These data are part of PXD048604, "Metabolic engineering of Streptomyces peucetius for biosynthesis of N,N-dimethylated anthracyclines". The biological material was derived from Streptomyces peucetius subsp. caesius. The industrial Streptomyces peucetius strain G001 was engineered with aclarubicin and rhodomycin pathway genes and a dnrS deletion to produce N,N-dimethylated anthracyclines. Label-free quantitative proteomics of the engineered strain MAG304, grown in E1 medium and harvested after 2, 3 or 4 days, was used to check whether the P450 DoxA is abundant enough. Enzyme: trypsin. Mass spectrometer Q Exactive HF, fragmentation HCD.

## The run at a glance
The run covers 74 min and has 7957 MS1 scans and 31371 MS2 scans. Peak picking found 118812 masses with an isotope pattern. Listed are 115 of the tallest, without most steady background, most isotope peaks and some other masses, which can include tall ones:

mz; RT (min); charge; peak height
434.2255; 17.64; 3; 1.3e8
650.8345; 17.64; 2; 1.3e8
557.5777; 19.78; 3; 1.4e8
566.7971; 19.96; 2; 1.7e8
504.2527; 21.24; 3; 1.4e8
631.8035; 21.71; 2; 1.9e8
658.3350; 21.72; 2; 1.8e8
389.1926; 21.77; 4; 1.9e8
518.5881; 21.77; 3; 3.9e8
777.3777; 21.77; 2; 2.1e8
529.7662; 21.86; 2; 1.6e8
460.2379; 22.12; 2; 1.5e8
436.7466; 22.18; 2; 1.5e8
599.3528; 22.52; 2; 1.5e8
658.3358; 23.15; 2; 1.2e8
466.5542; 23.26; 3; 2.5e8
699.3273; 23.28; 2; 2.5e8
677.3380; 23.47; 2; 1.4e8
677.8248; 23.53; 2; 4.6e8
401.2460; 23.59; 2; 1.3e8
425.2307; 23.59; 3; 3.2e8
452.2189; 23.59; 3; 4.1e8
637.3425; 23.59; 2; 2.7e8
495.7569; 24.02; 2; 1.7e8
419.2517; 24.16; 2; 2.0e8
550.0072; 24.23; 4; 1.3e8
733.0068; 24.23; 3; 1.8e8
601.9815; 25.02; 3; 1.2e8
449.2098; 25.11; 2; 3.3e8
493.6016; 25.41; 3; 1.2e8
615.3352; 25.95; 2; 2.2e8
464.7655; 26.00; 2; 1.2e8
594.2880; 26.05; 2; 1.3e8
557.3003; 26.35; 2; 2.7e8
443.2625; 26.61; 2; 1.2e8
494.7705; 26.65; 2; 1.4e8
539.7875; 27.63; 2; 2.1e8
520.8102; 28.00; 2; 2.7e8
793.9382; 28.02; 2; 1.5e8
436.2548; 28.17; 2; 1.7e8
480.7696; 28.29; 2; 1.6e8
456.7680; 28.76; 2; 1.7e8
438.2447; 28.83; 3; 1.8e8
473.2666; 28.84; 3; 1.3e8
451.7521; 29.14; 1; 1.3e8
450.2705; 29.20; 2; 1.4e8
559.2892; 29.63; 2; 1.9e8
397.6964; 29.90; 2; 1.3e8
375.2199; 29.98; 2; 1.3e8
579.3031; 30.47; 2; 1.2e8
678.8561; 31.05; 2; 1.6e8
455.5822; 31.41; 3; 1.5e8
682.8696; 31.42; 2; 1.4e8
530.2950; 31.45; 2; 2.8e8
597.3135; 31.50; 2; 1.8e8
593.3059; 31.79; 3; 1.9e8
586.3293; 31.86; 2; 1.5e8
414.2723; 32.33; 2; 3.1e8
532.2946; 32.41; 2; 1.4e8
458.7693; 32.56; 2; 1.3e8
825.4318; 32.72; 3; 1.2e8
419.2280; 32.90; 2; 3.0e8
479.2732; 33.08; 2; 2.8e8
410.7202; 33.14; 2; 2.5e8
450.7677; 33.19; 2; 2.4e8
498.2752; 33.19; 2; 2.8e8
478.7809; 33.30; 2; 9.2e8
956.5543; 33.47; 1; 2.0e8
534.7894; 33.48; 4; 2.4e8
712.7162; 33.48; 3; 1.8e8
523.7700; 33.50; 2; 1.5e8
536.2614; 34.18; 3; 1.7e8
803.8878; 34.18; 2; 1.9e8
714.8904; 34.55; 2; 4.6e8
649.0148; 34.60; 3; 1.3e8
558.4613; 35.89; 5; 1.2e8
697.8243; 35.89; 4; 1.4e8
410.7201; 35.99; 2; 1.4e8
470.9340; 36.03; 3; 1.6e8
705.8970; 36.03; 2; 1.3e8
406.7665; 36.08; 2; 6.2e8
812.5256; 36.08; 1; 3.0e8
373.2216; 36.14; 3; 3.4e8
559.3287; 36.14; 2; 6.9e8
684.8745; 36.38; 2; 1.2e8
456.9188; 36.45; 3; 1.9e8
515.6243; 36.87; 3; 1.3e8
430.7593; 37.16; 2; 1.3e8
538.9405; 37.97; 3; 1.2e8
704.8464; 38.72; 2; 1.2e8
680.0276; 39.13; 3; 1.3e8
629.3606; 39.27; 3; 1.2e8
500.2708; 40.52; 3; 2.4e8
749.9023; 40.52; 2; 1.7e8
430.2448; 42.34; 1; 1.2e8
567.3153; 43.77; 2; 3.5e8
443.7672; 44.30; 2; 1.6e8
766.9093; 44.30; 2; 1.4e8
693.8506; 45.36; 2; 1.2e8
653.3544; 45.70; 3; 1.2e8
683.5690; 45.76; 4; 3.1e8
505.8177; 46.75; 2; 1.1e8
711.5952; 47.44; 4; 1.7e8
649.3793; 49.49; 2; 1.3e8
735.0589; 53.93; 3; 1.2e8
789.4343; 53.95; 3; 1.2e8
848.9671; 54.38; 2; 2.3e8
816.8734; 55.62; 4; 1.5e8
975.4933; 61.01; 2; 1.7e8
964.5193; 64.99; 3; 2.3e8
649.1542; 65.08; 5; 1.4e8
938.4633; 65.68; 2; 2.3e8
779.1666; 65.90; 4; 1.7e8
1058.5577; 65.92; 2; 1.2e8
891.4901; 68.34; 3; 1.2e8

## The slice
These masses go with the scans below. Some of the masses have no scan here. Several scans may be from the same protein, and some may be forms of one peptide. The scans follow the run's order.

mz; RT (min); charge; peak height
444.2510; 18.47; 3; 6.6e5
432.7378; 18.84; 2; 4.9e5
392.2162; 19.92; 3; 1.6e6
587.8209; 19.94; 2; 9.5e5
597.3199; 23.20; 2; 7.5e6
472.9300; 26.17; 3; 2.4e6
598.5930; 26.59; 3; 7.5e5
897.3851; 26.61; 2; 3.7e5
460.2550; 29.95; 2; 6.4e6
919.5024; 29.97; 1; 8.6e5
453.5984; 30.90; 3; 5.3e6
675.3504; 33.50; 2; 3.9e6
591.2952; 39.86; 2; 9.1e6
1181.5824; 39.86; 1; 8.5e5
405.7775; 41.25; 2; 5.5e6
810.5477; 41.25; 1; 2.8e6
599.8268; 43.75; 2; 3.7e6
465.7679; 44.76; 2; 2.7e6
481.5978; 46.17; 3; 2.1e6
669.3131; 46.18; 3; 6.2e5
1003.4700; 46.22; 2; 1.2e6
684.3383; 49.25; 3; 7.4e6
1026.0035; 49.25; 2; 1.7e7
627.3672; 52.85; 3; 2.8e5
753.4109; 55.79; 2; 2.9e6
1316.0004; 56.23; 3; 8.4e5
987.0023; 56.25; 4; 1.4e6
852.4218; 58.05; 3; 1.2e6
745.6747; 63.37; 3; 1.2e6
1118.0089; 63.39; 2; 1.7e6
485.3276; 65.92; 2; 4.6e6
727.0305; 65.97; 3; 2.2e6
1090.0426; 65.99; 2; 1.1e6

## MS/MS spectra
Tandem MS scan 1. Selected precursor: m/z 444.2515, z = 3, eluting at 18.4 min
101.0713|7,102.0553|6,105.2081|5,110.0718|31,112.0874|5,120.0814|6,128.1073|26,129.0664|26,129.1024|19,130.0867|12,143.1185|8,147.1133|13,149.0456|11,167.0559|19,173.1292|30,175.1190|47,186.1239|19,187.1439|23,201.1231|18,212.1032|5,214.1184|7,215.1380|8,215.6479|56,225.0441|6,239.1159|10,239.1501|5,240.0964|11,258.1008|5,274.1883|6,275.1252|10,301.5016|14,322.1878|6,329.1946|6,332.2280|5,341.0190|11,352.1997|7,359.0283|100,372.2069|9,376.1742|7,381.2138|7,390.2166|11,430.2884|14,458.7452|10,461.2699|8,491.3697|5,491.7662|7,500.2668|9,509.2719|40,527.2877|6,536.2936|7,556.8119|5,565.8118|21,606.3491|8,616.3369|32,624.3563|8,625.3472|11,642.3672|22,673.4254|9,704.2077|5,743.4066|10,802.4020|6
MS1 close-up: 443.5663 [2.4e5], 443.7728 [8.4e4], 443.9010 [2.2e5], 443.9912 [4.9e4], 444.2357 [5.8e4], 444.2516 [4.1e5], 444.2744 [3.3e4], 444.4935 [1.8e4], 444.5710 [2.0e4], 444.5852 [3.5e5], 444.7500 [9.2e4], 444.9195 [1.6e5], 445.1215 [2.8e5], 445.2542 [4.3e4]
Peptide: VTITHHPDVRR
How sure: 0.99
Source protein: Acyl-CoA dehydrogenase (OGH68_19045, A0ABY6I8U2)
Matched peaks: y1 +R 175.1190, y3 +VR 430.2884, y3++ 215.6479, y5 +PD 642.3672, y6++ +H 390.2166, y7++ +H 458.7452, y8++ +T 509.2719, y9++ +I 565.8118, y10++ +T 616.3369, b2 +VT 201.1231, y5-H2O 624.3563, y5-NH3 625.3472, y6-H2O++ 381.2138, y8-H2O++ 500.2668, y9-H2O++ 556.8119, a2 173.1292, int TI-CO 187.1439, int TI 215.1380, int TH 239.1159, int HH 275.1252, int ITH 352.1997, int THH 376.1742, H immonium 110.0718, R-NH3 immonium 112.0874

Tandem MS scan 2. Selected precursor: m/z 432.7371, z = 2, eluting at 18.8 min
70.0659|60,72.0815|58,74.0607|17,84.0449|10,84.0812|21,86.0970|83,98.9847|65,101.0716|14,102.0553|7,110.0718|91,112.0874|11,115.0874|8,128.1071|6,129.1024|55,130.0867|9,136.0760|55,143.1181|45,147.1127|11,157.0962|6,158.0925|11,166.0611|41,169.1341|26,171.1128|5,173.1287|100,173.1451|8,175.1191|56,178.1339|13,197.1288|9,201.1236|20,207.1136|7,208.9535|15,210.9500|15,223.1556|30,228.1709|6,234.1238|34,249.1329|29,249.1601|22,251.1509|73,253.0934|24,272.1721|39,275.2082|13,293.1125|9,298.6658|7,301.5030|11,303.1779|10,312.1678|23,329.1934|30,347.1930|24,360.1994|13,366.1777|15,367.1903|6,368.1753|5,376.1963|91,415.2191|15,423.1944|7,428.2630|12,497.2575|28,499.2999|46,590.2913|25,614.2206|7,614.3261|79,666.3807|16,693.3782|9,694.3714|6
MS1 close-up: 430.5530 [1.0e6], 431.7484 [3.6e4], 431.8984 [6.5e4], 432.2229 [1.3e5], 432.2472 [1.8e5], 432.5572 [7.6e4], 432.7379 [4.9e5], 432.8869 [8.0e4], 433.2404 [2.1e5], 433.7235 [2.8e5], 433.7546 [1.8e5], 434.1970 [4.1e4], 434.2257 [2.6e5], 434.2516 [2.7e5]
Peptide: LHDAVPGR
How sure: 0.90
Source protein: 3-hydroxyacyl-CoA dehydrogenase (OGH68_18865, A0ABY6I9E0)
Matched peaks: y1 +R 175.1191, y3 +PG 329.1934, y4 +V 428.2630, y5 +A 499.2999, y6 +D 614.3261, y7++ +H 376.1963, b2 +LH 251.1509, b3 +D 366.1777, y1-NH3 158.0925, y3-NH3 312.1678, y7-H2O++ 367.1903, a2 223.1556, int AV-CO 143.1181, int VP-CO 169.1341, int AV 171.1128, int VP 197.1288, int HD 253.0934, P immonium 70.0659, V immonium 72.0815, L/I immonium 86.0970, H immonium 110.0718, R-NH3 immonium 112.0874

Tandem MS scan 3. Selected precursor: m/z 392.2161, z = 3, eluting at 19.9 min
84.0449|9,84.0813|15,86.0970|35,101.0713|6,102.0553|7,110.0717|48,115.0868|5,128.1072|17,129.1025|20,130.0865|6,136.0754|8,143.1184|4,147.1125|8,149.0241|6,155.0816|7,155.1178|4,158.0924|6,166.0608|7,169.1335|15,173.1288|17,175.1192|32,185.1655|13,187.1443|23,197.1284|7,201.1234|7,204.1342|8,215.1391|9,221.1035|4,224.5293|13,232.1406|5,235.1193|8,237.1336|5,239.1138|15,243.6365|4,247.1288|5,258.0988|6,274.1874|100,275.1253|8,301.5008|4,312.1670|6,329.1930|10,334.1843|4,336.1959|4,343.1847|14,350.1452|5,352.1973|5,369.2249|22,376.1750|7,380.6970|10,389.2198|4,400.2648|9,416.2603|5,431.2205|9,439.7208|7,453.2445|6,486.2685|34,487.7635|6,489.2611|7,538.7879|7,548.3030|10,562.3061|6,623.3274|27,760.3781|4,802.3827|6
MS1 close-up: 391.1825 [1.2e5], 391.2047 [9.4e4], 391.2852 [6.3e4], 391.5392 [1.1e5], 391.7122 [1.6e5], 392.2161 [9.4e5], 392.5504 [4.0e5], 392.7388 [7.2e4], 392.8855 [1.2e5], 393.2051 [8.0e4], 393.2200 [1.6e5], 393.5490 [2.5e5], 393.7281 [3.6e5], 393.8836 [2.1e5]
Against scan 1, this peptide measures about 156.11 Da lighter. Shared peaks include scan 1's b2 and y1. Shifted by that mass, divided by the ion's charge: scan 1's y3 to 274.1874 (y2 here), y5 to 486.2685 (y4 here), y6++ to 312.1670 (y5++ here), y7++ to 380.6970 (y6++ here), y8++ to 431.2205 (y7++ here).
Peptide: VTITHHPDVR
How sure: 0.99
Source protein: Acyl-CoA dehydrogenase (OGH68_19045, A0ABY6I8U2)
Matched peaks: y1 +R 175.1192, y2 +V 274.1874, y4 +PD 486.2685, y4++ 243.6365, y5 +H 623.3274, y5++ 312.1670, y6++ +H 380.6970, y7++ +T 431.2205, y8++ +I 487.7635, b2 +VT 201.1234, y1-NH3 158.0924, a2 173.1288, int TI-CO 187.1443, int TI-H2O 197.1284, int TI 215.1391, int TH-H2O 221.1035, int HP 235.1193, int TH 239.1138, int HH-CO 247.1288, int HH 275.1253, int HPD 350.1452, int ITH 352.1973, int THH 376.1750, int TITH 453.2445, int ITHH 489.2611, L/I immonium 86.0970, H immonium 110.0717

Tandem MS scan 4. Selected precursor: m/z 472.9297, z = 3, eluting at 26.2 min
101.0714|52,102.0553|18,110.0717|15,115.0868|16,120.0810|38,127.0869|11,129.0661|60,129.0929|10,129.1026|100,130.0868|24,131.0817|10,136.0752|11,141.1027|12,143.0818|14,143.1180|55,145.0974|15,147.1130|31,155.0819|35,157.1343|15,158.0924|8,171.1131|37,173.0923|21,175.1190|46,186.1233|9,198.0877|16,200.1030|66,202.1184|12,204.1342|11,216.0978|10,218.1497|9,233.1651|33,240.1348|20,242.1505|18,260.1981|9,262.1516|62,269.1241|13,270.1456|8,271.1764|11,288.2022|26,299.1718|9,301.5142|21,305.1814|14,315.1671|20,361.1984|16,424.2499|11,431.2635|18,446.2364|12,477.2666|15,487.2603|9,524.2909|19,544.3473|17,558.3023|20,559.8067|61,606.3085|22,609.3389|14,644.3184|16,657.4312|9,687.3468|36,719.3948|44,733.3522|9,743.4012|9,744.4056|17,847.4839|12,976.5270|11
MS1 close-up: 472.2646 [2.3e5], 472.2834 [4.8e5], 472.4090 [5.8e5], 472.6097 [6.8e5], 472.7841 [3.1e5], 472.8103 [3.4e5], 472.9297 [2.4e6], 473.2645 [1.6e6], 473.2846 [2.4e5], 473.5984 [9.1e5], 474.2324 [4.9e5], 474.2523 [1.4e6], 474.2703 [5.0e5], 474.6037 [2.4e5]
Peptide: GAAVAAEKLETASAK
How sure: 0.99
Source protein: Acyl-CoA dehydrogenase (OGH68_19045, A0ABY6I8U2)
Matched peaks: y1 +K 147.1130, y2 +A 218.1497, y3 +S 305.1814, y5 +TA 477.2666, y6 +E 606.3085, y7 +L 719.3948, y8 +K 847.4839, y8++ 424.2499, y9 +E 976.5270, y10++ +A 524.2909, y11++ +A 559.8067, y12++ +V 609.3389, b2 +GA 129.0661, b3 +A 200.1030, b4 +V 299.1718, y1-H2O 129.1026, y1-NH3 130.0868, a2 101.0714, a4 271.1764, int AAV 242.1505, E immonium 102.0553

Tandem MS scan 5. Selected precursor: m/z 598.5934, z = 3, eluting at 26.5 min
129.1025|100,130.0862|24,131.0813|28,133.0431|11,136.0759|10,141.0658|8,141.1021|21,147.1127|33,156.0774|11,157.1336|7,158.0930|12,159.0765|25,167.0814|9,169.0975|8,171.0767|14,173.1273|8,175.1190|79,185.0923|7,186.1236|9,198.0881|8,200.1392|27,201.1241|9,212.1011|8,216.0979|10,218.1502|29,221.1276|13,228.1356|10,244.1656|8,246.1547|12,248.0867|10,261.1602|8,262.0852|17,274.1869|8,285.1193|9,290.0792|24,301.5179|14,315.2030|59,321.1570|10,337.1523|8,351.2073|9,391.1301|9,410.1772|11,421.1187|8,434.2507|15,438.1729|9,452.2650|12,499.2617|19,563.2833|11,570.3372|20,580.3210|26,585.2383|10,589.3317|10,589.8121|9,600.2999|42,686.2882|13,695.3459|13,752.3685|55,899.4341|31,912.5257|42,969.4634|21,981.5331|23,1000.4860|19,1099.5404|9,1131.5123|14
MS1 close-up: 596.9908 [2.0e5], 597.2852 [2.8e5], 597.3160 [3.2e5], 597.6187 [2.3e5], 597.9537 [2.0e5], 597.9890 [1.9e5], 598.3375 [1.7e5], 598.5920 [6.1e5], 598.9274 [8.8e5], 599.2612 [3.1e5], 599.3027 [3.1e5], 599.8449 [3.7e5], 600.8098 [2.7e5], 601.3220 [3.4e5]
Peptide: ASNTC(cam)EMTFGDQHPAK
How sure: 0.99
Source protein: Acyl-CoA dehydrogenase (OGH68_19045, A0ABY6I8U2)
Matched peaks: y1 +K 147.1127, y2 +A 218.1502, y3 +P 315.2030, y4 +H 452.2650, y5 +Q 580.3210, y6 +D 695.3459, y7 +G 752.3685, y8 +F 899.4341, y9 +T 1000.4860, b2 +AS 159.0765, y1-H2O 129.1025, y1-NH3 130.0862, y2-H2O 200.1392, y2-NH3 201.1241, y4-H2O 434.2507, b2-H2O 141.0658, a2 131.0813, int TC(cam)E 391.1301, int C(cam)EM 421.1187, int GDQH 438.1729, C(cam) immonium 133.0431

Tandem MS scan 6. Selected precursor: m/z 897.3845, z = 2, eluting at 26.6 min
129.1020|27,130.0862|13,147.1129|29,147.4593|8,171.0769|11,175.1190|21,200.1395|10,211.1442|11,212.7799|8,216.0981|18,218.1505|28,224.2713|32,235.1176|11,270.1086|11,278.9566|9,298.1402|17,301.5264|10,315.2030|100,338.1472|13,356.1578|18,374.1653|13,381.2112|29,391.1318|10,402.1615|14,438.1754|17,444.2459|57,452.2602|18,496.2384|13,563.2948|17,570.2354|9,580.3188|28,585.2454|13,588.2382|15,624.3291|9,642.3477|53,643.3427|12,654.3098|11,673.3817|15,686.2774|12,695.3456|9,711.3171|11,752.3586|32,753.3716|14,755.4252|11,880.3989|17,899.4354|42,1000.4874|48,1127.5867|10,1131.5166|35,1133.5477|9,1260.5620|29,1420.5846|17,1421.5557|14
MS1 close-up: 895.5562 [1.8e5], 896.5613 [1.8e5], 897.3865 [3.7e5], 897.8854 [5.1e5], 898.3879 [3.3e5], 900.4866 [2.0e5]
The same neutral mass as scan 5, in a different charge state and at about the same time. The peaks in common include that scan's y2, y3, y4, y5, y6, y7, y8 and y9.
Peptide: ASNTC(cam)EMTFGDQHPAK
How sure: 0.99
Source protein: Acyl-CoA dehydrogenase (OGH68_19045, A0ABY6I8U2)
Matched peaks: y1 +K 147.1129, y2 +A 218.1505, y3 +P 315.2030, y4 +H 452.2602, y5 +Q 580.3188, y6 +D 695.3456, y7 +G 752.3586, y8 +F 899.4354, y9 +T 1000.4874, y10 +M 1131.5166, y11 +E 1260.5620, y12 +C(cam) 1420.5846, b4 374.1653, y1-H2O 129.1020, y1-NH3 130.0862, y2-H2O 200.1395, y5-NH3 563.2948, b4-H2O 356.1578, int NT 216.0981, int HP 235.1176, int GDQH 438.1754

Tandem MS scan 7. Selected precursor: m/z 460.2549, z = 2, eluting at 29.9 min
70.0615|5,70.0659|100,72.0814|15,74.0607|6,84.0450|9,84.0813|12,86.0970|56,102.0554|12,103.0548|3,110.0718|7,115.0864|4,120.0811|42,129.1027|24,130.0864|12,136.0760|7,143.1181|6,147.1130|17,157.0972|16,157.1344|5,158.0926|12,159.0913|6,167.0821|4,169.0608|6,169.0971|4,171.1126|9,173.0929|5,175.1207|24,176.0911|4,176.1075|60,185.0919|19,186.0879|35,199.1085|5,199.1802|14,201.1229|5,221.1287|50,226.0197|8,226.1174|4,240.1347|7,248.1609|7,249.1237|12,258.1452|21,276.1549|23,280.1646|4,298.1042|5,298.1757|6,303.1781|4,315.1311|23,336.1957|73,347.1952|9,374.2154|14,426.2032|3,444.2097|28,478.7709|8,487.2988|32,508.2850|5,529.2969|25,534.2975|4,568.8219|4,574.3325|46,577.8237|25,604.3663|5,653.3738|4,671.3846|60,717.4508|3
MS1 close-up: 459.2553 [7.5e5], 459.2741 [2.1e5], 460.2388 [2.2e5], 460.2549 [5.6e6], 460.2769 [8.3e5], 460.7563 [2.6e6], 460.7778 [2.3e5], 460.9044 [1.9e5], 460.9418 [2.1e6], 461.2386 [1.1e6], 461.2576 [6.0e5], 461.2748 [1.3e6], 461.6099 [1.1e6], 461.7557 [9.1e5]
Peptide: FTPSLAQR
How sure: 0.99
Source protein: 3-hydroxyacyl-CoA dehydrogenase (OGH68_18865, A0ABY6I9E0)
Matched peaks: y1 +R 175.1207, y2 +Q 303.1781, y3 +A 374.2154, y4 +L 487.2988, y5 +S 574.3325, y6 +P 671.3846, y6++ 336.1957, b2 +FT 249.1237, y1-NH3 158.0926, y6-H2O 653.3738, a2 221.1287, int PS-CO 157.0972, int PS-H2O 167.0821, int TP-CO 171.1126, int PS 185.0919, int TP 199.1085, int SL 201.1229, int PSL-H2O 280.1646, int PSL 298.1757, P immonium 70.0659, T immonium 74.0607, Q-NH3 immonium 84.0450, L/I immonium 86.0970, F immonium 120.0811

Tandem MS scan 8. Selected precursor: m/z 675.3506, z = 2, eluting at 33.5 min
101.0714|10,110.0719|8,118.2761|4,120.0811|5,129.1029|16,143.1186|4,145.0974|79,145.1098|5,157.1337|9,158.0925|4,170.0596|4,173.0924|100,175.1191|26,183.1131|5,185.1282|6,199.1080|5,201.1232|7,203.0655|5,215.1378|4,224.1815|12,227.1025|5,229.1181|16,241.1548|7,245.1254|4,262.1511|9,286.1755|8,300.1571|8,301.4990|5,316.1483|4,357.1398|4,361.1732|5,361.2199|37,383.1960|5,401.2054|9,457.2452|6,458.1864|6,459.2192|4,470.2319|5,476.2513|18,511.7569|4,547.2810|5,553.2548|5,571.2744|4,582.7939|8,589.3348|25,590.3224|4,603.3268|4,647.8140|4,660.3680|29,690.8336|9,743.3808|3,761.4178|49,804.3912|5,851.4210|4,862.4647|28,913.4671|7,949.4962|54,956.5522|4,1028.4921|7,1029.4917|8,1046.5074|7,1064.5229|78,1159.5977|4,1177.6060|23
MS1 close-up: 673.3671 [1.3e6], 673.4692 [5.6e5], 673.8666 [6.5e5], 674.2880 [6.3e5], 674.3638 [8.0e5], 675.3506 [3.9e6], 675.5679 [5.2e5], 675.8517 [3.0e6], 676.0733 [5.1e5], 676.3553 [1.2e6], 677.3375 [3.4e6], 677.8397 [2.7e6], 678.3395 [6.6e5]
Peptide: TAIDSTTAIDVSR
How sure: 0.99
Source protein: 3-hydroxyacyl-CoA dehydrogenase (OGH68_18865, A0ABY6I9E0)
Matched peaks: y1 +R 175.1191, y2 +S 262.1511, y3 +V 361.2199, y4 +D 476.2513, y5 +I 589.3348, y6 +A 660.3680, y7 +T 761.4178, y8 +T 862.4647, y9 +S 949.4962, y10 +D 1064.5229, y11 +I 1177.6060, b2 +TA 173.0924, b3 +I 286.1755, b4 +D 401.2054, y1-NH3 158.0925, y2-NH3 245.1254, y4-NH3 459.2192, y10-H2O 1046.5074, y11-H2O 1159.5977, b4-H2O 383.1960, b6-H2O 571.2744, a2 145.0974, int AI-CO 157.1337, int AI 185.1282, int ID-CO 201.1232, int DS 203.0655, int ID 229.1181, int AID 300.1571, int IDS 316.1483, int STTA 361.1732

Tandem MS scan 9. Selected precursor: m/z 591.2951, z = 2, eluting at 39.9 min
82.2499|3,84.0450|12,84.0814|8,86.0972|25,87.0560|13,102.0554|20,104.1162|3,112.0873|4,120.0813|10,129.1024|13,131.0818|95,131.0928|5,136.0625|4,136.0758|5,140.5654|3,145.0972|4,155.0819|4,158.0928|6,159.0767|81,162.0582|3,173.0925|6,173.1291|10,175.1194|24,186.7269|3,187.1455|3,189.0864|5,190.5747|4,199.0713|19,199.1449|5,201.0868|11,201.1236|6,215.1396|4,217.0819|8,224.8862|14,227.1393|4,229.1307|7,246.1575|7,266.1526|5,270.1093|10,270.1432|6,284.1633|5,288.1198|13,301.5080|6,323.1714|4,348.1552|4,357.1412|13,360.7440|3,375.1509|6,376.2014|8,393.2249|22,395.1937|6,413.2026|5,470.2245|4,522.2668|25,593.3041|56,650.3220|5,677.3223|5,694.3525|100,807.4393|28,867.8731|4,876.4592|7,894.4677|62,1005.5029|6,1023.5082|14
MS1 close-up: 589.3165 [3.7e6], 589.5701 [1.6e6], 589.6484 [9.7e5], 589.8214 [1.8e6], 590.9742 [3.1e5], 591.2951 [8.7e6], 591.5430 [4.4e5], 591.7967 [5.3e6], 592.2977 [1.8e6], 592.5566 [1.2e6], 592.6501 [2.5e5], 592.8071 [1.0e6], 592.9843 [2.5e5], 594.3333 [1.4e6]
Peptide: SAESLTAEFAR
How sure: 0.99
Source protein: Dihydrolipoamide acetyltransferase component of pyruvate dehydrogenase complex (OGH68_18890, A0ABY6I8J4)
Matched peaks: y1 +R 175.1194, y2 +A 246.1575, y3 +F 393.2249, y4 +E 522.2668, y5 +A 593.3041, y6 +T 694.3525, y7 +L 807.4393, y8 +S 894.4677, y9 +E 1023.5082, b2 +SA 159.0767, b3 +E 288.1198, b4 +S 375.1509, y1-NH3 158.0928, y2-NH3 229.1307, y3-NH3 376.2014, y6-NH3 677.3223, y8-H2O 876.4592, y9-H2O 1005.5029, b3-H2O 270.1093, b4-H2O 357.1412, b5-H2O 470.2245, a2 131.0818, int TA-CO 145.0972, int TA-H2O 155.0819, int TA 173.0925, int SL-CO 173.1291, int LT-CO 187.1455, int ES-CO 189.0864, int ES-H2O 199.0713, int AE 201.0868, int SL 201.1236, int LT 215.1396, int ES 217.0819, int AEF 348.1552, E-H2O immonium 84.0450, L/I immonium 86.0972, E immonium 102.0554, R-NH3 immonium 112.0873, F immonium 120.0813

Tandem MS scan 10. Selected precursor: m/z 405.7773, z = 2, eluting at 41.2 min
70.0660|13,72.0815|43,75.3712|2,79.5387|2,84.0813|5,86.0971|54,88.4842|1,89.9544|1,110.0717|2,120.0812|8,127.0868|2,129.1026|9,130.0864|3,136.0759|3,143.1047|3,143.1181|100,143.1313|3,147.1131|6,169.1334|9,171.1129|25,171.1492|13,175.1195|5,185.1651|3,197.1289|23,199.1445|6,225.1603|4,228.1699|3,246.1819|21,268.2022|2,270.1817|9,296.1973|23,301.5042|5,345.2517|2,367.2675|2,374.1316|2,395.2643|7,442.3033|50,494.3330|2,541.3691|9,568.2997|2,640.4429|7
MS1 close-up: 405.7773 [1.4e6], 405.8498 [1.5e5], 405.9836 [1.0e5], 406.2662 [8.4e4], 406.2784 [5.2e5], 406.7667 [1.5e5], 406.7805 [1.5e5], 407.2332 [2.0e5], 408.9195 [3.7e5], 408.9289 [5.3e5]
Peptide: GLVVPVVK
How sure: 0.99
Source protein: Dihydrolipoamide acetyltransferase component of pyruvate dehydrogenase complex (OGH68_18890, A0ABY6I8J4)
Matched peaks: y1 +K 147.1131, y2 +V 246.1819, y3 +V 345.2517, y4 +P 442.3033, y5 +V 541.3691, y6 +V 640.4429, b2 +GL 171.1129, b3 +V 270.1817, y1-H2O 129.1026, y1-NH3 130.0864, y2-H2O 228.1699, a2 143.1181, int VP-CO 169.1334, int VV-CO 171.1492, int VP 197.1289, int VV 199.1445, int VVP 296.1973, int VVPV 395.2643, P immonium 70.0660, V immonium 72.0815, K-NH3 immonium 84.0813, L/I immonium 86.0971

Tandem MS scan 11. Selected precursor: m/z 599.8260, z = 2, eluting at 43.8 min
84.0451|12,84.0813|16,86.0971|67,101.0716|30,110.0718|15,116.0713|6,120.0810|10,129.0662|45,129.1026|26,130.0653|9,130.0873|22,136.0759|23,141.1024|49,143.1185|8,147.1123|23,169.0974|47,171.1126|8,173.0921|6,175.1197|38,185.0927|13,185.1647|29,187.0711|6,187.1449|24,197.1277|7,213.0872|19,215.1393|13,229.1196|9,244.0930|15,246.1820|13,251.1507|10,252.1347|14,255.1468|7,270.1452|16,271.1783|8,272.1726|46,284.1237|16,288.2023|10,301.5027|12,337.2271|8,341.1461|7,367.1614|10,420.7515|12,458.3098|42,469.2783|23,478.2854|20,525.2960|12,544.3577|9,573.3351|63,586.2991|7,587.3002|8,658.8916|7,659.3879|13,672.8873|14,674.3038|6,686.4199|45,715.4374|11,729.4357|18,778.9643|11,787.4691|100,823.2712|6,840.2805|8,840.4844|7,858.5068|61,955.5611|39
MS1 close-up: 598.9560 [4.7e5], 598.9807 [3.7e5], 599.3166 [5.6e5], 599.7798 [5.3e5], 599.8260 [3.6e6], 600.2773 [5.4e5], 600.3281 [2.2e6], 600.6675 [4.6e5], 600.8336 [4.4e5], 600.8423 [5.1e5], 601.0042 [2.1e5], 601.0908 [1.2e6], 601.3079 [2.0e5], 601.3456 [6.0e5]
Peptide: GADPATIDAVLR
How sure: 0.99
Source protein: 3-hydroxyacyl-CoA dehydrogenase (OGH68_18865, A0ABY6I9E0)
Matched peaks: y1 +R 175.1197, y2 +L 288.2023, y4 +AV 458.3098, y5 +D 573.3351, y6 +I 686.4199, y7 +T 787.4691, y8 +A 858.5068, y9 +P 955.5611, y9++ 478.2854, b2 +GA 129.0662, b3 +D 244.0930, b4 +P 341.1461, y2-NH3 271.1783, y8-H2O++ 420.7515, y9-H2O++ 469.2783, a2 101.0716, int PA-CO 141.1024, int AV-CO 143.1185, int PA 169.0974, int AV 171.1126, int AT 173.0921, int DP-CO 185.0927, int AD 187.0711, int TI-CO 187.1449, int TI-H2O 197.1277, int DP 213.0872, int TI 215.1393, int ID 229.1196, int PAT-H2O 252.1347, int PAT 270.1452, int ADP 284.1237, L/I immonium 86.0971

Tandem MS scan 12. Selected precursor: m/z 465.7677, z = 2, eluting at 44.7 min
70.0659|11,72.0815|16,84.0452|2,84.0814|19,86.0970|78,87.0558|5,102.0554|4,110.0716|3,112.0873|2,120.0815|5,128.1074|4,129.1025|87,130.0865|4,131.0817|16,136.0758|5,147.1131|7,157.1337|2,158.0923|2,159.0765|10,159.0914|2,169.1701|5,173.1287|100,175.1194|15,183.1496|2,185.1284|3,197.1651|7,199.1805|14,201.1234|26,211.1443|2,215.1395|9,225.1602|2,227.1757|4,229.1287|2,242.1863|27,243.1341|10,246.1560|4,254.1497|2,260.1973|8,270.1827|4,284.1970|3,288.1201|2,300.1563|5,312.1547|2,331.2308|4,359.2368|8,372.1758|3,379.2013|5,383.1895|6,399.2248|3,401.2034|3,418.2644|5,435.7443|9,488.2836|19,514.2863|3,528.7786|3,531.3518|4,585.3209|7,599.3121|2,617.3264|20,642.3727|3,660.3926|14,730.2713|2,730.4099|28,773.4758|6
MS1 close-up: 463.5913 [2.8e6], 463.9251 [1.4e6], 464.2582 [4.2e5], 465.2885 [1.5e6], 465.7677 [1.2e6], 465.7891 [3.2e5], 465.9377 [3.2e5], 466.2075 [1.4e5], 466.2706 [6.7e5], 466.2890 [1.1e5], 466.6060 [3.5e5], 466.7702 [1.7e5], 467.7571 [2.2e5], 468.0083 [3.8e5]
Peptide: SILEEIAR
How sure: 0.99
Source protein: Acyl-CoA dehydrogenase (OGH68_19045, A0ABY6I8U2)
Matched peaks: y1 +R 175.1194, y2 +A 246.1560, y3 +I 359.2368, y4 +E 488.2836, y5 +E 617.3264, y6 +L 730.4099, b2 +SI 201.1234, y1-NH3 158.0923, y2-NH3 229.1287, y5-H2O 599.3121, a2 173.1287, int IA-CO 157.1337, int IA 185.1284, int IL-CO 199.1805, int LE-CO 215.1395, int IL 227.1757, int LE 243.1341, int LEE 372.1758, E-H2O immonium 84.0452, L/I immonium 86.0970, E immonium 102.0554, R-NH3 immonium 112.0873

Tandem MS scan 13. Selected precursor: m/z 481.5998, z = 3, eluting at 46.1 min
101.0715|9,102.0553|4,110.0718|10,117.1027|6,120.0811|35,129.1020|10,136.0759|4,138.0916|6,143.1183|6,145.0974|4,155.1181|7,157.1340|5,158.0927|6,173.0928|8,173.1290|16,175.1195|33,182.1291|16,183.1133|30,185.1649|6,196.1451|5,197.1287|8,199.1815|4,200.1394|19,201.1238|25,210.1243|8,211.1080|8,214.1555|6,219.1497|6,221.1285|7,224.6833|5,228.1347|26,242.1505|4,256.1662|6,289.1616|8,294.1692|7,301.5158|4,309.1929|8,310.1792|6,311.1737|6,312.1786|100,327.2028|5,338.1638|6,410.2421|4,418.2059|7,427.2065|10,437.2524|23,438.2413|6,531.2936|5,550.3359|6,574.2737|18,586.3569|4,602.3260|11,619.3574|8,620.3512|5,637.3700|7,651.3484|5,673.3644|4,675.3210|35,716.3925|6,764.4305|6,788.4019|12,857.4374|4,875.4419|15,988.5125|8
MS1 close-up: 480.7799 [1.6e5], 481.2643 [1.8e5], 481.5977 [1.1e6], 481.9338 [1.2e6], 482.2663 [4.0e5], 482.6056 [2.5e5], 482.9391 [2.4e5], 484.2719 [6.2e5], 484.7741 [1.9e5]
Peptide: QVVQLSLTFDHR
How sure: 0.99
Source protein: Dihydrolipoamide acetyltransferase component of pyruvate dehydrogenase complex (OGH68_18890, A0ABY6I8J4)
Matched peaks: y1 +R 175.1195, y2 +H 312.1786, y3 +D 427.2065, y4 +F 574.2737, y5 +T 675.3210, y5++ 338.1638, y6 +L 788.4019, y7 +S 875.4419, y8 +L 988.5125, b2 +QV 228.1347, b3 +V 327.2028, y1-NH3 158.0927, y2-H2O 294.1692, b2-H2O 210.1243, b2-NH3 211.1080, b3-H2O 309.1929, b3-NH3 310.1792, b4-H2O 437.2524, b5-H2O 550.3359, b6-H2O 637.3700, a1 101.0715, a2 200.1394, int LS-CO 173.1290, int LS-H2O 183.1133, int LS 201.1238, int QL-CO 214.1555, int QL 242.1505, H immonium 110.0718, F immonium 120.0811

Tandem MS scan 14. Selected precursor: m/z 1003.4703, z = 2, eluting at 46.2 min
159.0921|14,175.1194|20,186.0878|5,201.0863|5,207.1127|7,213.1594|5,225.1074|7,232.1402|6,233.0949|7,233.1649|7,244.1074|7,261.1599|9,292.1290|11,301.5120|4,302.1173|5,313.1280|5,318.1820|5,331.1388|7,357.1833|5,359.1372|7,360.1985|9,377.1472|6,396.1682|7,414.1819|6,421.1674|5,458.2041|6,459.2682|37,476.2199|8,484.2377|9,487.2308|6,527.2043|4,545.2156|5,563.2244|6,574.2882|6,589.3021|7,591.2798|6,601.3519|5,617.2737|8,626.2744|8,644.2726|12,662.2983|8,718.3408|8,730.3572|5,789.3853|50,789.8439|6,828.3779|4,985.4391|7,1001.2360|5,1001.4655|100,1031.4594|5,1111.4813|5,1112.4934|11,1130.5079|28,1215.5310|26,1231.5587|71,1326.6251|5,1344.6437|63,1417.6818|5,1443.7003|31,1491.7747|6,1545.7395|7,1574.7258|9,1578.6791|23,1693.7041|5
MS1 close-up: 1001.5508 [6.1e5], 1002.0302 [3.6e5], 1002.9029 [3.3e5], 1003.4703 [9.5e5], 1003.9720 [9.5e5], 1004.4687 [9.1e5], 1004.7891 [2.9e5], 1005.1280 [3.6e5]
Peptide: WGSTMVLTEPDAGSDVGAGR
How sure: 0.99
Source protein: Acyl-CoA dehydrogenase (OGH68_19045, A0ABY6I8U2)
Matched peaks: y1 +R 175.1194, y2 +G 232.1402, y4 +GA 360.1985, y5 +V 459.2682, y6 +D 574.2882, y8 +GS 718.3408, y9 +A 789.3853, y11 +PD 1001.4655, y12 +E 1130.5079, y13 +T 1231.5587, y14 +L 1344.6437, y15 +V 1443.7003, y16 +M 1574.7258, b2 +WG 244.1074, b3 +S 331.1388, b5 +TM 563.2244, b6 +V 662.2983, y12-H2O 1112.4934, y14-H2O 1326.6251, b3-H2O 313.1280, b4-H2O 414.1819, b5-H2O 545.2156, int GAG 186.0878, int VL 213.1594, int TM 233.0949, int GSTM 377.1472, W immonium 159.0921
Further peaks fit a co-eluting peptide: AYGAEVVVC(cam)PTAVDPEHPDSYYNVSDR, 3+, precursor 1004.13. Ions: b3 292.1290, b6 591.2798, y10 1215.5310, y13 1578.6791, y14 1693.7041

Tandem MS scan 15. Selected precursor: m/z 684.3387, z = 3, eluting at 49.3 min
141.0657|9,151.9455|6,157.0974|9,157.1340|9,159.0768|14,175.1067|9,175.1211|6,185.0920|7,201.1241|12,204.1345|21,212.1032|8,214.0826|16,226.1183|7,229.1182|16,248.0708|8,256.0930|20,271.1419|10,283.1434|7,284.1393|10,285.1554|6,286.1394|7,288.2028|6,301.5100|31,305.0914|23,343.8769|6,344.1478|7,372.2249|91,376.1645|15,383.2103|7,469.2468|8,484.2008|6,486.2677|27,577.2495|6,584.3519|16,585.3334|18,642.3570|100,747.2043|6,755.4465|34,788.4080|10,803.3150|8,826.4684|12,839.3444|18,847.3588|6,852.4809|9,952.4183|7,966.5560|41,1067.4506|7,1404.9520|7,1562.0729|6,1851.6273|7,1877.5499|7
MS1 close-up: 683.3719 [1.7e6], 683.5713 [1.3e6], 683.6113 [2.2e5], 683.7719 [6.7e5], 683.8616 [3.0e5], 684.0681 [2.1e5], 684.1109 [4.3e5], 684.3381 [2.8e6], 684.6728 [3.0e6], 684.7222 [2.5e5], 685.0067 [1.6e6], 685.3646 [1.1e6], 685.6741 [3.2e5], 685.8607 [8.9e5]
Peptide: TTTGTDFDLDASAIGVNPAGK
How sure: 0.99
Matched peaks: y2 +GK 204.1345, y4 +PA 372.2249, y5 +N 486.2677, y6 +V 585.3334, y7 +G 642.3570, y8 +I 755.4465, y9 +A 826.4684, b6 577.2495, b8 +FD 839.3444, b9 +L 952.4183, b10 +D 1067.4506, y5-NH3 469.2468, y11-H2O 966.5560, b2-H2O 185.0920, b3-H2O 286.1394, a2 175.1067, int TG-H2O 141.0657, int GV 157.0974, int TG 159.0768, int DL-CO 201.1241, int NP 212.1032, int PAG 226.1183, int DL 229.1182, int GVN 271.1419, int DLD 344.1478

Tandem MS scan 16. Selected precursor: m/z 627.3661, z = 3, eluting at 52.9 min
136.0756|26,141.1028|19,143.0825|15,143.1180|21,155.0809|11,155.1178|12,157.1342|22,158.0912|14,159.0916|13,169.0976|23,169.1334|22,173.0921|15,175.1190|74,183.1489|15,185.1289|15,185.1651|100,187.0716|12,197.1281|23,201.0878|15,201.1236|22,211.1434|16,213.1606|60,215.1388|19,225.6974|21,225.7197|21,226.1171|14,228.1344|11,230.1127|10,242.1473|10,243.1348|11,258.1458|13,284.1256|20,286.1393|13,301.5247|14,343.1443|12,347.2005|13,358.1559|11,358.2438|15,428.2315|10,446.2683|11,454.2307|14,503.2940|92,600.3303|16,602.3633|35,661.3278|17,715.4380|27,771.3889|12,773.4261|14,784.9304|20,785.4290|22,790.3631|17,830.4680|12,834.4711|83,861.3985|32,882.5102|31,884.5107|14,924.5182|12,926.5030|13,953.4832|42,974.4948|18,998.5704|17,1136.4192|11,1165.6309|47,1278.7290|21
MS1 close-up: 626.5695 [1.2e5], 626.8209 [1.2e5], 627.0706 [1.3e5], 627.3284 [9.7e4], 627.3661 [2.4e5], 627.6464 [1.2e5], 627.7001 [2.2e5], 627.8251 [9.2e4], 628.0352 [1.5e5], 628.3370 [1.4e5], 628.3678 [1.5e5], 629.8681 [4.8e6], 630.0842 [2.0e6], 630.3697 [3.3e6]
Peptide: LVVSMRPVPADLVGVATR
How sure: 0.99
Matched peaks: y1 +R 175.1190, y3 +AT 347.2005, y4 +V 446.2683, y5 +G 503.2940, y6 +V 602.3633, y7 +L 715.4380, y8 +D 830.4680, y10 +PA 998.5704, y15++ 784.9304, y16++ +V 834.4711, b2 +LV 213.1606, b8 882.5102, b11 +PAD 1165.6309, b12 +L 1278.7290, y1-NH3 158.0912, a2 185.1651, int PA-CO 141.1028, int AT-H2O 155.0809, int PA 169.0976, int PV-CO 169.1334, int AT 173.0921, int AD 187.0716, int PV 197.1281, int GVA 228.1344, int PAD 284.1256, y15++ 13C 785.4290

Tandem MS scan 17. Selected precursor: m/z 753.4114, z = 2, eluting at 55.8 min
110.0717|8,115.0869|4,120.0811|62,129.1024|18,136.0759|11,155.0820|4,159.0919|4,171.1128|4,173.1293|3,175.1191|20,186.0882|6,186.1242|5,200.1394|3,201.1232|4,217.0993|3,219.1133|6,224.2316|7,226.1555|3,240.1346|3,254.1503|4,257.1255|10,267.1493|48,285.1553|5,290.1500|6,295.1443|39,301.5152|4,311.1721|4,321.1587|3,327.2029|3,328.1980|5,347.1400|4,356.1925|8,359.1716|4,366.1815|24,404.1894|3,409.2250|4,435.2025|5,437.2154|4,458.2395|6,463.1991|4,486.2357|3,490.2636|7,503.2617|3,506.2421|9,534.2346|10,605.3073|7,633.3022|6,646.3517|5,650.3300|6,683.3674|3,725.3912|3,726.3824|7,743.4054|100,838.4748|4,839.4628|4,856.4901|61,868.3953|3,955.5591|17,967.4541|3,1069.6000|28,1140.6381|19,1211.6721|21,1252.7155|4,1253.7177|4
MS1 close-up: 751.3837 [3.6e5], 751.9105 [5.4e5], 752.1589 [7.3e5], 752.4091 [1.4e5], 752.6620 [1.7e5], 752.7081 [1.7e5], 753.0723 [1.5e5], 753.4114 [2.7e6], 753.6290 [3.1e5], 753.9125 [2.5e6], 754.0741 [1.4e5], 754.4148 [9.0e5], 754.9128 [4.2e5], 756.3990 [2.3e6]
Peptide: FFAANVLPGVSVER
How sure: 0.99
Source protein: Acyl-CoA dehydrogenase (OGH68_19045, A0ABY6I8U2)
Matched peaks: y1 +R 175.1191, y4 +SVE 490.2636, y6 +GV 646.3517, y7 +P 743.4054, y8 +L 856.4901, y9 +V 955.5591, y10 +N 1069.6000, y11 +A 1140.6381, y12 +A 1211.6721, b2 +FF 295.1443, b3 +A 366.1815, b4 +A 437.2154, b6 +NV 650.3300, y7-H2O 725.3912, y7-NH3 726.3824, y8-H2O 838.4748, y8-NH3 839.4628, b5-NH3 534.2346, b6-NH3 633.3022, a2 267.1493, a4 409.2250, int PG 155.0820, int AN 186.0882, int FA 219.1133, int PGV 254.1503, int AAN 257.1255, int ANV 285.1553, int FAA 290.1500, int NVL 327.2029, int AANV 356.1925, F immonium 120.0811

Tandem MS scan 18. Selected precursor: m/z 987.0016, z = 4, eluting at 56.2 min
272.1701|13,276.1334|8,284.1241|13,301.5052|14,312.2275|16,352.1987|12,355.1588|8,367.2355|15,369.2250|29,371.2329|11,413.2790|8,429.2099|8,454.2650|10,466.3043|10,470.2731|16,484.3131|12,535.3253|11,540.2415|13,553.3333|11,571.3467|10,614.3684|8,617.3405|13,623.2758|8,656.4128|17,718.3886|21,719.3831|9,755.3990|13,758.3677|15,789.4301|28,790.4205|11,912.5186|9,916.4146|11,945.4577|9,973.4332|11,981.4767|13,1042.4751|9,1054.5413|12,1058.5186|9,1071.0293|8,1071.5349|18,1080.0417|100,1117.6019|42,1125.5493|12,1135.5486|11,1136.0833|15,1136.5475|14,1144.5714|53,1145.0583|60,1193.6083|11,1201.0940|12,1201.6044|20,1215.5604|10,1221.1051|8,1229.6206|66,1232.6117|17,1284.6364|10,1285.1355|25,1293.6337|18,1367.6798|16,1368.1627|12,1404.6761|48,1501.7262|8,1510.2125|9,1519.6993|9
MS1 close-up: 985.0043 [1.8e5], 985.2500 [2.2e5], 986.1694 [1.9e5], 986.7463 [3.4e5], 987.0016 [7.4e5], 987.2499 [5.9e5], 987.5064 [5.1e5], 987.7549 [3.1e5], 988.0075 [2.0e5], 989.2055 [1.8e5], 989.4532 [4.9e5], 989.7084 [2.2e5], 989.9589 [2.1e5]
Peptide: IVVTASPDAAGQTFQGIEPTATIRN(deam)GDDGSAIATFTPPR with an M+1 precursor
How sure: 0.90
Matched peaks: y2 +PR 272.1701, y3 +P 369.2250, y4 +T 470.2731, y5 +F 617.3405, y6 +T 718.3886, y7 +A 789.4301, y11 1117.6019, y12 +D 1232.6117, y14 +GD 1404.6761, y15 +N(deam) 1519.6993, y18++ +TIR 945.4577, y21++ +PTA 1080.0417, y22++ +E 1144.5714, y23++ +I 1201.0940, y24++ +G 1229.6206, y25++ +Q 1293.6337, y29++ 1510.2125, y31+++ +AA 1054.5413, b3 +IVV 312.2275, b4 +T 413.2790, b5 +A 484.3131, b6 +S 571.3467, y3-NH3 352.1987, y21-H2O++ 1071.0293, y21-NH3++ 1071.5349, y22-H2O++ 1135.5486, y24-NH3++ 1221.1051, y25-H2O++ 1284.6364, y25-NH3++ 1285.1355, y29-NH3++ 1501.7262, b5-H2O 466.3043, b6-H2O 553.3333, b13-H2O 1193.6083, int FQ 276.1334, int PDA 284.1241, int PDAA 355.1588, int PDAAGQ 540.2415, y23++ 13C 1201.6044

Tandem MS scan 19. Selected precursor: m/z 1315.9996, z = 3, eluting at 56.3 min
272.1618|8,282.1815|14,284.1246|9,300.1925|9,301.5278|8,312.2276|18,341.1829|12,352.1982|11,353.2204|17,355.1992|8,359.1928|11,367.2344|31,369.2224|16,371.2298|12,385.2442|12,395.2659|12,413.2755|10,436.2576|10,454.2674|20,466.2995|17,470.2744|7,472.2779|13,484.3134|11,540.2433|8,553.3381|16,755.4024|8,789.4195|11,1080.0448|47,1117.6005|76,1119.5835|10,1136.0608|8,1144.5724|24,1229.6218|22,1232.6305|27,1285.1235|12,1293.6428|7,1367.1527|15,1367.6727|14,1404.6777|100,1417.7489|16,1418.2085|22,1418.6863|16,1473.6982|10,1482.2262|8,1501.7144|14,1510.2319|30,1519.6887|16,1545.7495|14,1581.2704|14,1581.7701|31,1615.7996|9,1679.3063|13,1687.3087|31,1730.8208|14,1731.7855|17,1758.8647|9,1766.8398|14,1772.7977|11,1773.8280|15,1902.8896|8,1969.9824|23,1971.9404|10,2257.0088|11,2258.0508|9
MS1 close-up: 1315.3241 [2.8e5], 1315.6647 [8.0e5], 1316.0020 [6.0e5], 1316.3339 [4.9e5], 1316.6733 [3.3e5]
Peptide: IVVTASPDAAGQTFQGIEPTATIRN(deam)GDDGSAIATFTPPR with an M+2 precursor
How sure: 0.90
Matched peaks: y3 +PPR 369.2224, y4 +T 470.2744, y7 +ATF 789.4195, y11 1117.6005, y12 +D 1232.6305, y14 +GD 1404.6777, y15 +N(deam) 1519.6887, y21++ 1080.0448, y22++ +E 1144.5724, y24++ +GI 1229.6218, y25++ +Q 1293.6428, y26++ +F 1367.1527, y29++ +GQT 1510.2319, y30++ +A 1545.7495, y31++ +A 1581.2704, y33++ +PD 1687.3087, y34++ +S 1730.8208, b3 +IVV 312.2276, b4 +T 413.2755, b5 +A 484.3134, y3-NH3 352.1982, y15-H2O 1501.7144, y22-NH3++ 1136.0608, y25-NH3++ 1285.1235, b4-H2O 395.2659, b5-H2O 466.2995, b6-H2O 553.3381, int VTA 272.1618, int VVT-H2O 282.1815, int PDA 284.1246, int VVT 300.1925, int VTAS 359.1928, int VVTA 371.2298, int PDAAGQ 540.2433, y31++ 13C 1581.7701

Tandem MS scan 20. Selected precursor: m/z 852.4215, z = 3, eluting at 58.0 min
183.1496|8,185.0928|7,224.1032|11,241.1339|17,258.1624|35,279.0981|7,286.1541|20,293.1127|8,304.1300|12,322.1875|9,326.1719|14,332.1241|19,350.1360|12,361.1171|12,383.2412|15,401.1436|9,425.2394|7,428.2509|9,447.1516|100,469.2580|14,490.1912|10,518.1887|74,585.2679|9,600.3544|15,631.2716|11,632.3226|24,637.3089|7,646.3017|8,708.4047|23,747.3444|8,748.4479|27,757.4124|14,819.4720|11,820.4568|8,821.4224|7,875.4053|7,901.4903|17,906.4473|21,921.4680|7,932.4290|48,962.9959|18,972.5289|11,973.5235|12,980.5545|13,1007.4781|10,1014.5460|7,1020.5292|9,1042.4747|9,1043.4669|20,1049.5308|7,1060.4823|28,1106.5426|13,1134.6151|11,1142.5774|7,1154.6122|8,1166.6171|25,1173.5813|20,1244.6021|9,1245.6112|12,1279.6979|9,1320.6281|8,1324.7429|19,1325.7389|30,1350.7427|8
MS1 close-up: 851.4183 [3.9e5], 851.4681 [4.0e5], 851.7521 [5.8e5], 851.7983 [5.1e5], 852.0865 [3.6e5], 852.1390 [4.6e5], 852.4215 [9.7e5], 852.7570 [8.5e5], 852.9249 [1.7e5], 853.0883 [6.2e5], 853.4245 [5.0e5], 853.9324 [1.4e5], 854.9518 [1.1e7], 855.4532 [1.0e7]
Peptide: DAKIDTLYEGTTAIQGQDYFFR with an M+3 precursor
How sure: 0.99
Source protein: Acyl-CoA dehydrogenase (OGH68_19045, A0ABY6I8U2)
Matched peaks: y2 +FR 322.1875, y3 +F 469.2580, y4 +Y 632.3226, y5 +D 747.3444, y6 +Q 875.4053, y7 +G 932.4290, y8 +Q 1060.4823, y9 +I 1173.5813, y10 +A 1244.6021, b4 428.2509, b7 +DTL 757.4124, b9 +YE 1049.5308, b10 +G 1106.5426, b19++ 1042.4747, y8-NH3 1043.4669, b12-NH3++ 646.3017, int YEG-H2O 332.1241, int YEG 350.1360, y10 13C 1245.6112

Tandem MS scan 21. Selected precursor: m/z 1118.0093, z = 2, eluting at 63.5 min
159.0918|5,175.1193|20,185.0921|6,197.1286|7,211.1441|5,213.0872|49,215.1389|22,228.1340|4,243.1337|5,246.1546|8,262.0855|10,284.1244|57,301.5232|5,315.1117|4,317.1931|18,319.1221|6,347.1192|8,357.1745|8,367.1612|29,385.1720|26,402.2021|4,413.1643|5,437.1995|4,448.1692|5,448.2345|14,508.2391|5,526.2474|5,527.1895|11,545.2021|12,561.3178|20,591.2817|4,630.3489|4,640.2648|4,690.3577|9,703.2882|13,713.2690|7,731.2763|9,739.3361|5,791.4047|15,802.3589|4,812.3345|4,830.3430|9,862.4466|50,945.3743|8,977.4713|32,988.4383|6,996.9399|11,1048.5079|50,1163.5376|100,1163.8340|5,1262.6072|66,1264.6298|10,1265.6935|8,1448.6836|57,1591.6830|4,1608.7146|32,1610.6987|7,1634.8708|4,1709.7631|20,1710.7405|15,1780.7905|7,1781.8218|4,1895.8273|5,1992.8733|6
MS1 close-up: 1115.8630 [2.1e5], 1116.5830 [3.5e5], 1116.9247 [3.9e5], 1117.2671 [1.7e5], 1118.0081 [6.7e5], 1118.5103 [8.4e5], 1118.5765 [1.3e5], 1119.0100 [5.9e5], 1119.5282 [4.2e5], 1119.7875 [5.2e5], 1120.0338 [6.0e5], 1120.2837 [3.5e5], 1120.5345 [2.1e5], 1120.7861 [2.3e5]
Peptide: EIPDATC(cam)WVDADATELMAAR
How sure: 0.99
Source protein: Dihydrolipoamide acetyltransferase component of pyruvate dehydrogenase complex (OGH68_18890, A0ABY6I8J4)
Matched peaks: y1 +R 175.1193, y2 +A 246.1546, y3 +A 317.1931, y4 +M 448.2345, y5 +L 561.3178, y6 +E 690.3577, y7 +T 791.4047, y8 +A 862.4466, y9 +D 977.4713, y10 +A 1048.5079, y11 +D 1163.5376, y12 +V 1262.6072, y13 +W 1448.6836, y14 +C(cam) 1608.7146, y15 +T 1709.7631, y16 +A 1780.7905, y17 +D 1895.8273, y18 +P 1992.8733, y18++ 996.9399, b2 +EI 243.1337, b5 +PDA 526.2474, y14-NH3 1591.6830, y18-NH3++ 988.4383, b4-H2O 437.1995, b5-H2O 508.2391, a2 215.1389, int PD-CO 185.0921, int IP 211.1441, int PD 213.0872, int TC(cam) 262.0855, int PDA 284.1244, int C(cam)W-CO 319.1221, int C(cam)W 347.1192, int PDAT 385.1720, int PDATC(cam) 545.2021, int PDATC(cam)W 731.2763, W immonium 159.0918

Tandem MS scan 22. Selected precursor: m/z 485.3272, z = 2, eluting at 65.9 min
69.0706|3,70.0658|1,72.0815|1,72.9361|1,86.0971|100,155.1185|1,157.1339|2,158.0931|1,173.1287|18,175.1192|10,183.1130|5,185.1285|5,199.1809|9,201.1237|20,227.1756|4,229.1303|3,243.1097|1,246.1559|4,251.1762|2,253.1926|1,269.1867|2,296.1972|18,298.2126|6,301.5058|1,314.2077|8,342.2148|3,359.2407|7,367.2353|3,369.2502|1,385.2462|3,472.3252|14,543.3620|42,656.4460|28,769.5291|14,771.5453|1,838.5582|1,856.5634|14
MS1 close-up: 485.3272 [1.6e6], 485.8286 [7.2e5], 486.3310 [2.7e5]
Peptide: ISLLALLAR
How sure: 0.70
Alternative assignments: ISLIALLAR, probability 0.25
Source protein: Dihydrolipoamide acetyltransferase component of pyruvate dehydrogenase complex (OGH68_18890, A0ABY6I8J4)
Matched peaks (top candidate): y1 +R 175.1192, y2 +A 246.1559, y3 +L 359.2407, y4 +L 472.3252, y5 +A 543.3620, y6 +L 656.4460, y7 +L 769.5291, y8 +S 856.5634, b2 +IS 201.1237, b3 +L 314.2077, y1-NH3 158.0931, y2-NH3 229.1303, y3-NH3 342.2148, y8-H2O 838.5582, b2-H2O 183.1130, b3-H2O 296.1972, a2 173.1287, int LA-CO 157.1339, int LA 185.1285, int LL-CO 199.1809, int LL 227.1756, int LLA 298.2126, int ALLA 369.2502, int SLLA 385.2462, L/I immonium 86.0971

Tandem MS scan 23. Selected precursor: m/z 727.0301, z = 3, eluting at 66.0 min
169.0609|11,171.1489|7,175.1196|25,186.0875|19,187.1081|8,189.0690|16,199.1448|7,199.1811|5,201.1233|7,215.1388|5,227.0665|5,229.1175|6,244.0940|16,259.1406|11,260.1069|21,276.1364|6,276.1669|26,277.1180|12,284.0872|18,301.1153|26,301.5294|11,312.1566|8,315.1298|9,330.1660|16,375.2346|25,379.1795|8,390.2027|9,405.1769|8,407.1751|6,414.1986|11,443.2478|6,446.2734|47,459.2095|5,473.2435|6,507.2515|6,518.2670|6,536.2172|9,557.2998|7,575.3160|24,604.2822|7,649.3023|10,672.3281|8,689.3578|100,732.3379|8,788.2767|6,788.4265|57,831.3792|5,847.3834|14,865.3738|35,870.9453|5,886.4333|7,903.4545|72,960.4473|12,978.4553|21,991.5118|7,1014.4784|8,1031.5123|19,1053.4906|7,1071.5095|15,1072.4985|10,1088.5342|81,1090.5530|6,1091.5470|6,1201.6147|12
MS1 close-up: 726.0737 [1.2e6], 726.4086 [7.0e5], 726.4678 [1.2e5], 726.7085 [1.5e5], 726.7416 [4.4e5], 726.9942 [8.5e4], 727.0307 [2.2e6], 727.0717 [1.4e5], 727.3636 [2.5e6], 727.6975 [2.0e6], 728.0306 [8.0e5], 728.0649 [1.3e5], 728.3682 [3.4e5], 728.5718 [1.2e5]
Peptide: MGAFELTDLIGQDVNEAVTR
How sure: 0.99
Source protein: 3-hydroxyacyl-CoA dehydrogenase (OGH68_18865, A0ABY6I9E0)
Matched peaks: y1 +R 175.1196, y2 +T 276.1669, y3 +V 375.2346, y4 +A 446.2734, y5 +E 575.3160, y6 +N 689.3578, y7 +V 788.4265, y8 +D 903.4545, y9 +Q 1031.5123, y10 +G 1088.5342, y11 +I 1201.6147, b2 +MG 189.0690, b3 +A 260.1069, b4 +F 407.1751, b5 +E 536.2172, b6 +L 649.3023, b8 +TD 865.3738, b9 +L 978.4553, b10 +I 1091.5470, y2-NH3 259.1406, y5-H2O 557.2998, y6-NH3 672.3281, y8-NH3 886.4333, y9-NH3 1014.4784, y9-H2O++ 507.2515, y10-NH3 1071.5095, b7-H2O 732.3379, b9-H2O 960.4473, a4 379.1795, int GQ 186.0875, int VT 201.1233, int LT 215.1388, int DL 229.1175, int QD 244.0940, int GAF 276.1364, int FE 277.1180, int GQD 301.1153, int LTD-H2O 312.1566, int NEA 315.1298, int LTD 330.1660, int FEL 390.2027, int GAFE 405.1769, int IGQD 414.1986, int LTDL 443.2478, int ELTD 459.2095

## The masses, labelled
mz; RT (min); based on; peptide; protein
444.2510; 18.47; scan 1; VTITHHPDVRR; Acyl-CoA dehydrogenase (A0ABY6I8U2)
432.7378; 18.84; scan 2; LHDAVPGR; 3-hydroxyacyl-CoA dehydrogenase (A0ABY6I9E0)
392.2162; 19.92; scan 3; VTITHHPDVR; Acyl-CoA dehydrogenase (A0ABY6I8U2)
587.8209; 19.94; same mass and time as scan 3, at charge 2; VTITHHPDVR; Acyl-CoA dehydrogenase (A0ABY6I8U2)
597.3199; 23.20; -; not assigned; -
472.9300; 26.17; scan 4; GAAVAAEKLETASAK; Acyl-CoA dehydrogenase (A0ABY6I8U2)
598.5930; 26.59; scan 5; ASNTC(cam)EMTFGDQHPAK; Acyl-CoA dehydrogenase (A0ABY6I8U2)
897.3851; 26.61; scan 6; ASNTC(cam)EMTFGDQHPAK; Acyl-CoA dehydrogenase (A0ABY6I8U2)
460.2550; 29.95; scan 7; FTPSLAQR; 3-hydroxyacyl-CoA dehydrogenase (A0ABY6I9E0)
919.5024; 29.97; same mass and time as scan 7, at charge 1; FTPSLAQR; 3-hydroxyacyl-CoA dehydrogenase (A0ABY6I9E0)
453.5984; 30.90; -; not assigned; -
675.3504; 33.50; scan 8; TAIDSTTAIDVSR; 3-hydroxyacyl-CoA dehydrogenase (A0ABY6I9E0)
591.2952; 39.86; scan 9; SAESLTAEFAR; Dihydrolipoamide acetyltransferase component of pyruvate dehydrogenase complex (A0ABY6I8J4)
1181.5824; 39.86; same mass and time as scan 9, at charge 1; SAESLTAEFAR; Dihydrolipoamide acetyltransferase component of pyruvate dehydrogenase complex (A0ABY6I8J4)
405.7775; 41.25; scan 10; GLVVPVVK; Dihydrolipoamide acetyltransferase component of pyruvate dehydrogenase complex (A0ABY6I8J4)
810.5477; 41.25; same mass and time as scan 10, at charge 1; GLVVPVVK; Dihydrolipoamide acetyltransferase component of pyruvate dehydrogenase complex (A0ABY6I8J4)
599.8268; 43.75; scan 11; GADPATIDAVLR; 3-hydroxyacyl-CoA dehydrogenase (A0ABY6I9E0)
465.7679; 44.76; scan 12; SILEEIAR; Acyl-CoA dehydrogenase (A0ABY6I8U2)
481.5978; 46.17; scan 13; QVVQLSLTFDHR; Dihydrolipoamide acetyltransferase component of pyruvate dehydrogenase complex (A0ABY6I8J4)
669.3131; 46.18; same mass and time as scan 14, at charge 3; WGSTMVLTEPDAGSDVGAGR; Acyl-CoA dehydrogenase (A0ABY6I8U2)
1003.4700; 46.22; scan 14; WGSTMVLTEPDAGSDVGAGR; Acyl-CoA dehydrogenase (A0ABY6I8U2)
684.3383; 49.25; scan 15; TTTGTDFDLDASAIGVNPAGK; -
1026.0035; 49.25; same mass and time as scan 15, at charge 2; TTTGTDFDLDASAIGVNPAGK; -
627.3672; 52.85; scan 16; LVVSMRPVPADLVGVATR; -
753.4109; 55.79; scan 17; FFAANVLPGVSVER; Acyl-CoA dehydrogenase (A0ABY6I8U2)
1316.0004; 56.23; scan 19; IVVTASPDAAGQTFQGIEPTATIRN(deam)GDDGSAIATFTPPR with an M+2 precursor; -
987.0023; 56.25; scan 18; IVVTASPDAAGQTFQGIEPTATIRN(deam)GDDGSAIATFTPPR with an M+1 precursor; -
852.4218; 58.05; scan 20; DAKIDTLYEGTTAIQGQDYFFR with an M+3 precursor; Acyl-CoA dehydrogenase (A0ABY6I8U2)
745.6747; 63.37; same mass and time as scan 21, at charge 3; EIPDATC(cam)WVDADATELMAAR; Dihydrolipoamide acetyltransferase component of pyruvate dehydrogenase complex (A0ABY6I8J4)
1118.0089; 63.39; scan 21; EIPDATC(cam)WVDADATELMAAR; Dihydrolipoamide acetyltransferase component of pyruvate dehydrogenase complex (A0ABY6I8J4)
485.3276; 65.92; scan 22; ISLLALLAR (I or L uncertain); Dihydrolipoamide acetyltransferase component of pyruvate dehydrogenase complex (A0ABY6I8J4)
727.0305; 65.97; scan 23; MGAFELTDLIGQDVNEAVTR; 3-hydroxyacyl-CoA dehydrogenase (A0ABY6I9E0)
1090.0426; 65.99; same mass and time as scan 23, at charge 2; MGAFELTDLIGQDVNEAVTR; 3-hydroxyacyl-CoA dehydrogenase (A0ABY6I9E0)

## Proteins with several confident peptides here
- Scans 1, 3, 4, 5, 6, 12, 14, 17 and 20: 8 peptides of Acyl-CoA dehydrogenase (OGH68_19045, A0ABY6I8U2). These scans cover residues 40-47, 158-177, 262-277, 341-351, 437-458, 549-563 and 577-590 of its 608 residues.
- Scans 2, 7, 8, 11 and 23: 5 peptides of 3-hydroxyacyl-CoA dehydrogenase (OGH68_18865, A0ABY6I9E0). These scans cover residues 2-14, 41-48, 218-229, 236-255 and 267-274 of its 511 residues.
- Scans 9, 10, 13, 21 and 22: 5 peptides of Dihydrolipoamide acetyltransferase component of pyruvate dehydrogenase complex (OGH68_18890, A0ABY6I8J4). These scans cover residues 291-310, 321-329, 369-376, 382-392 and 457-468 of its 496 residues.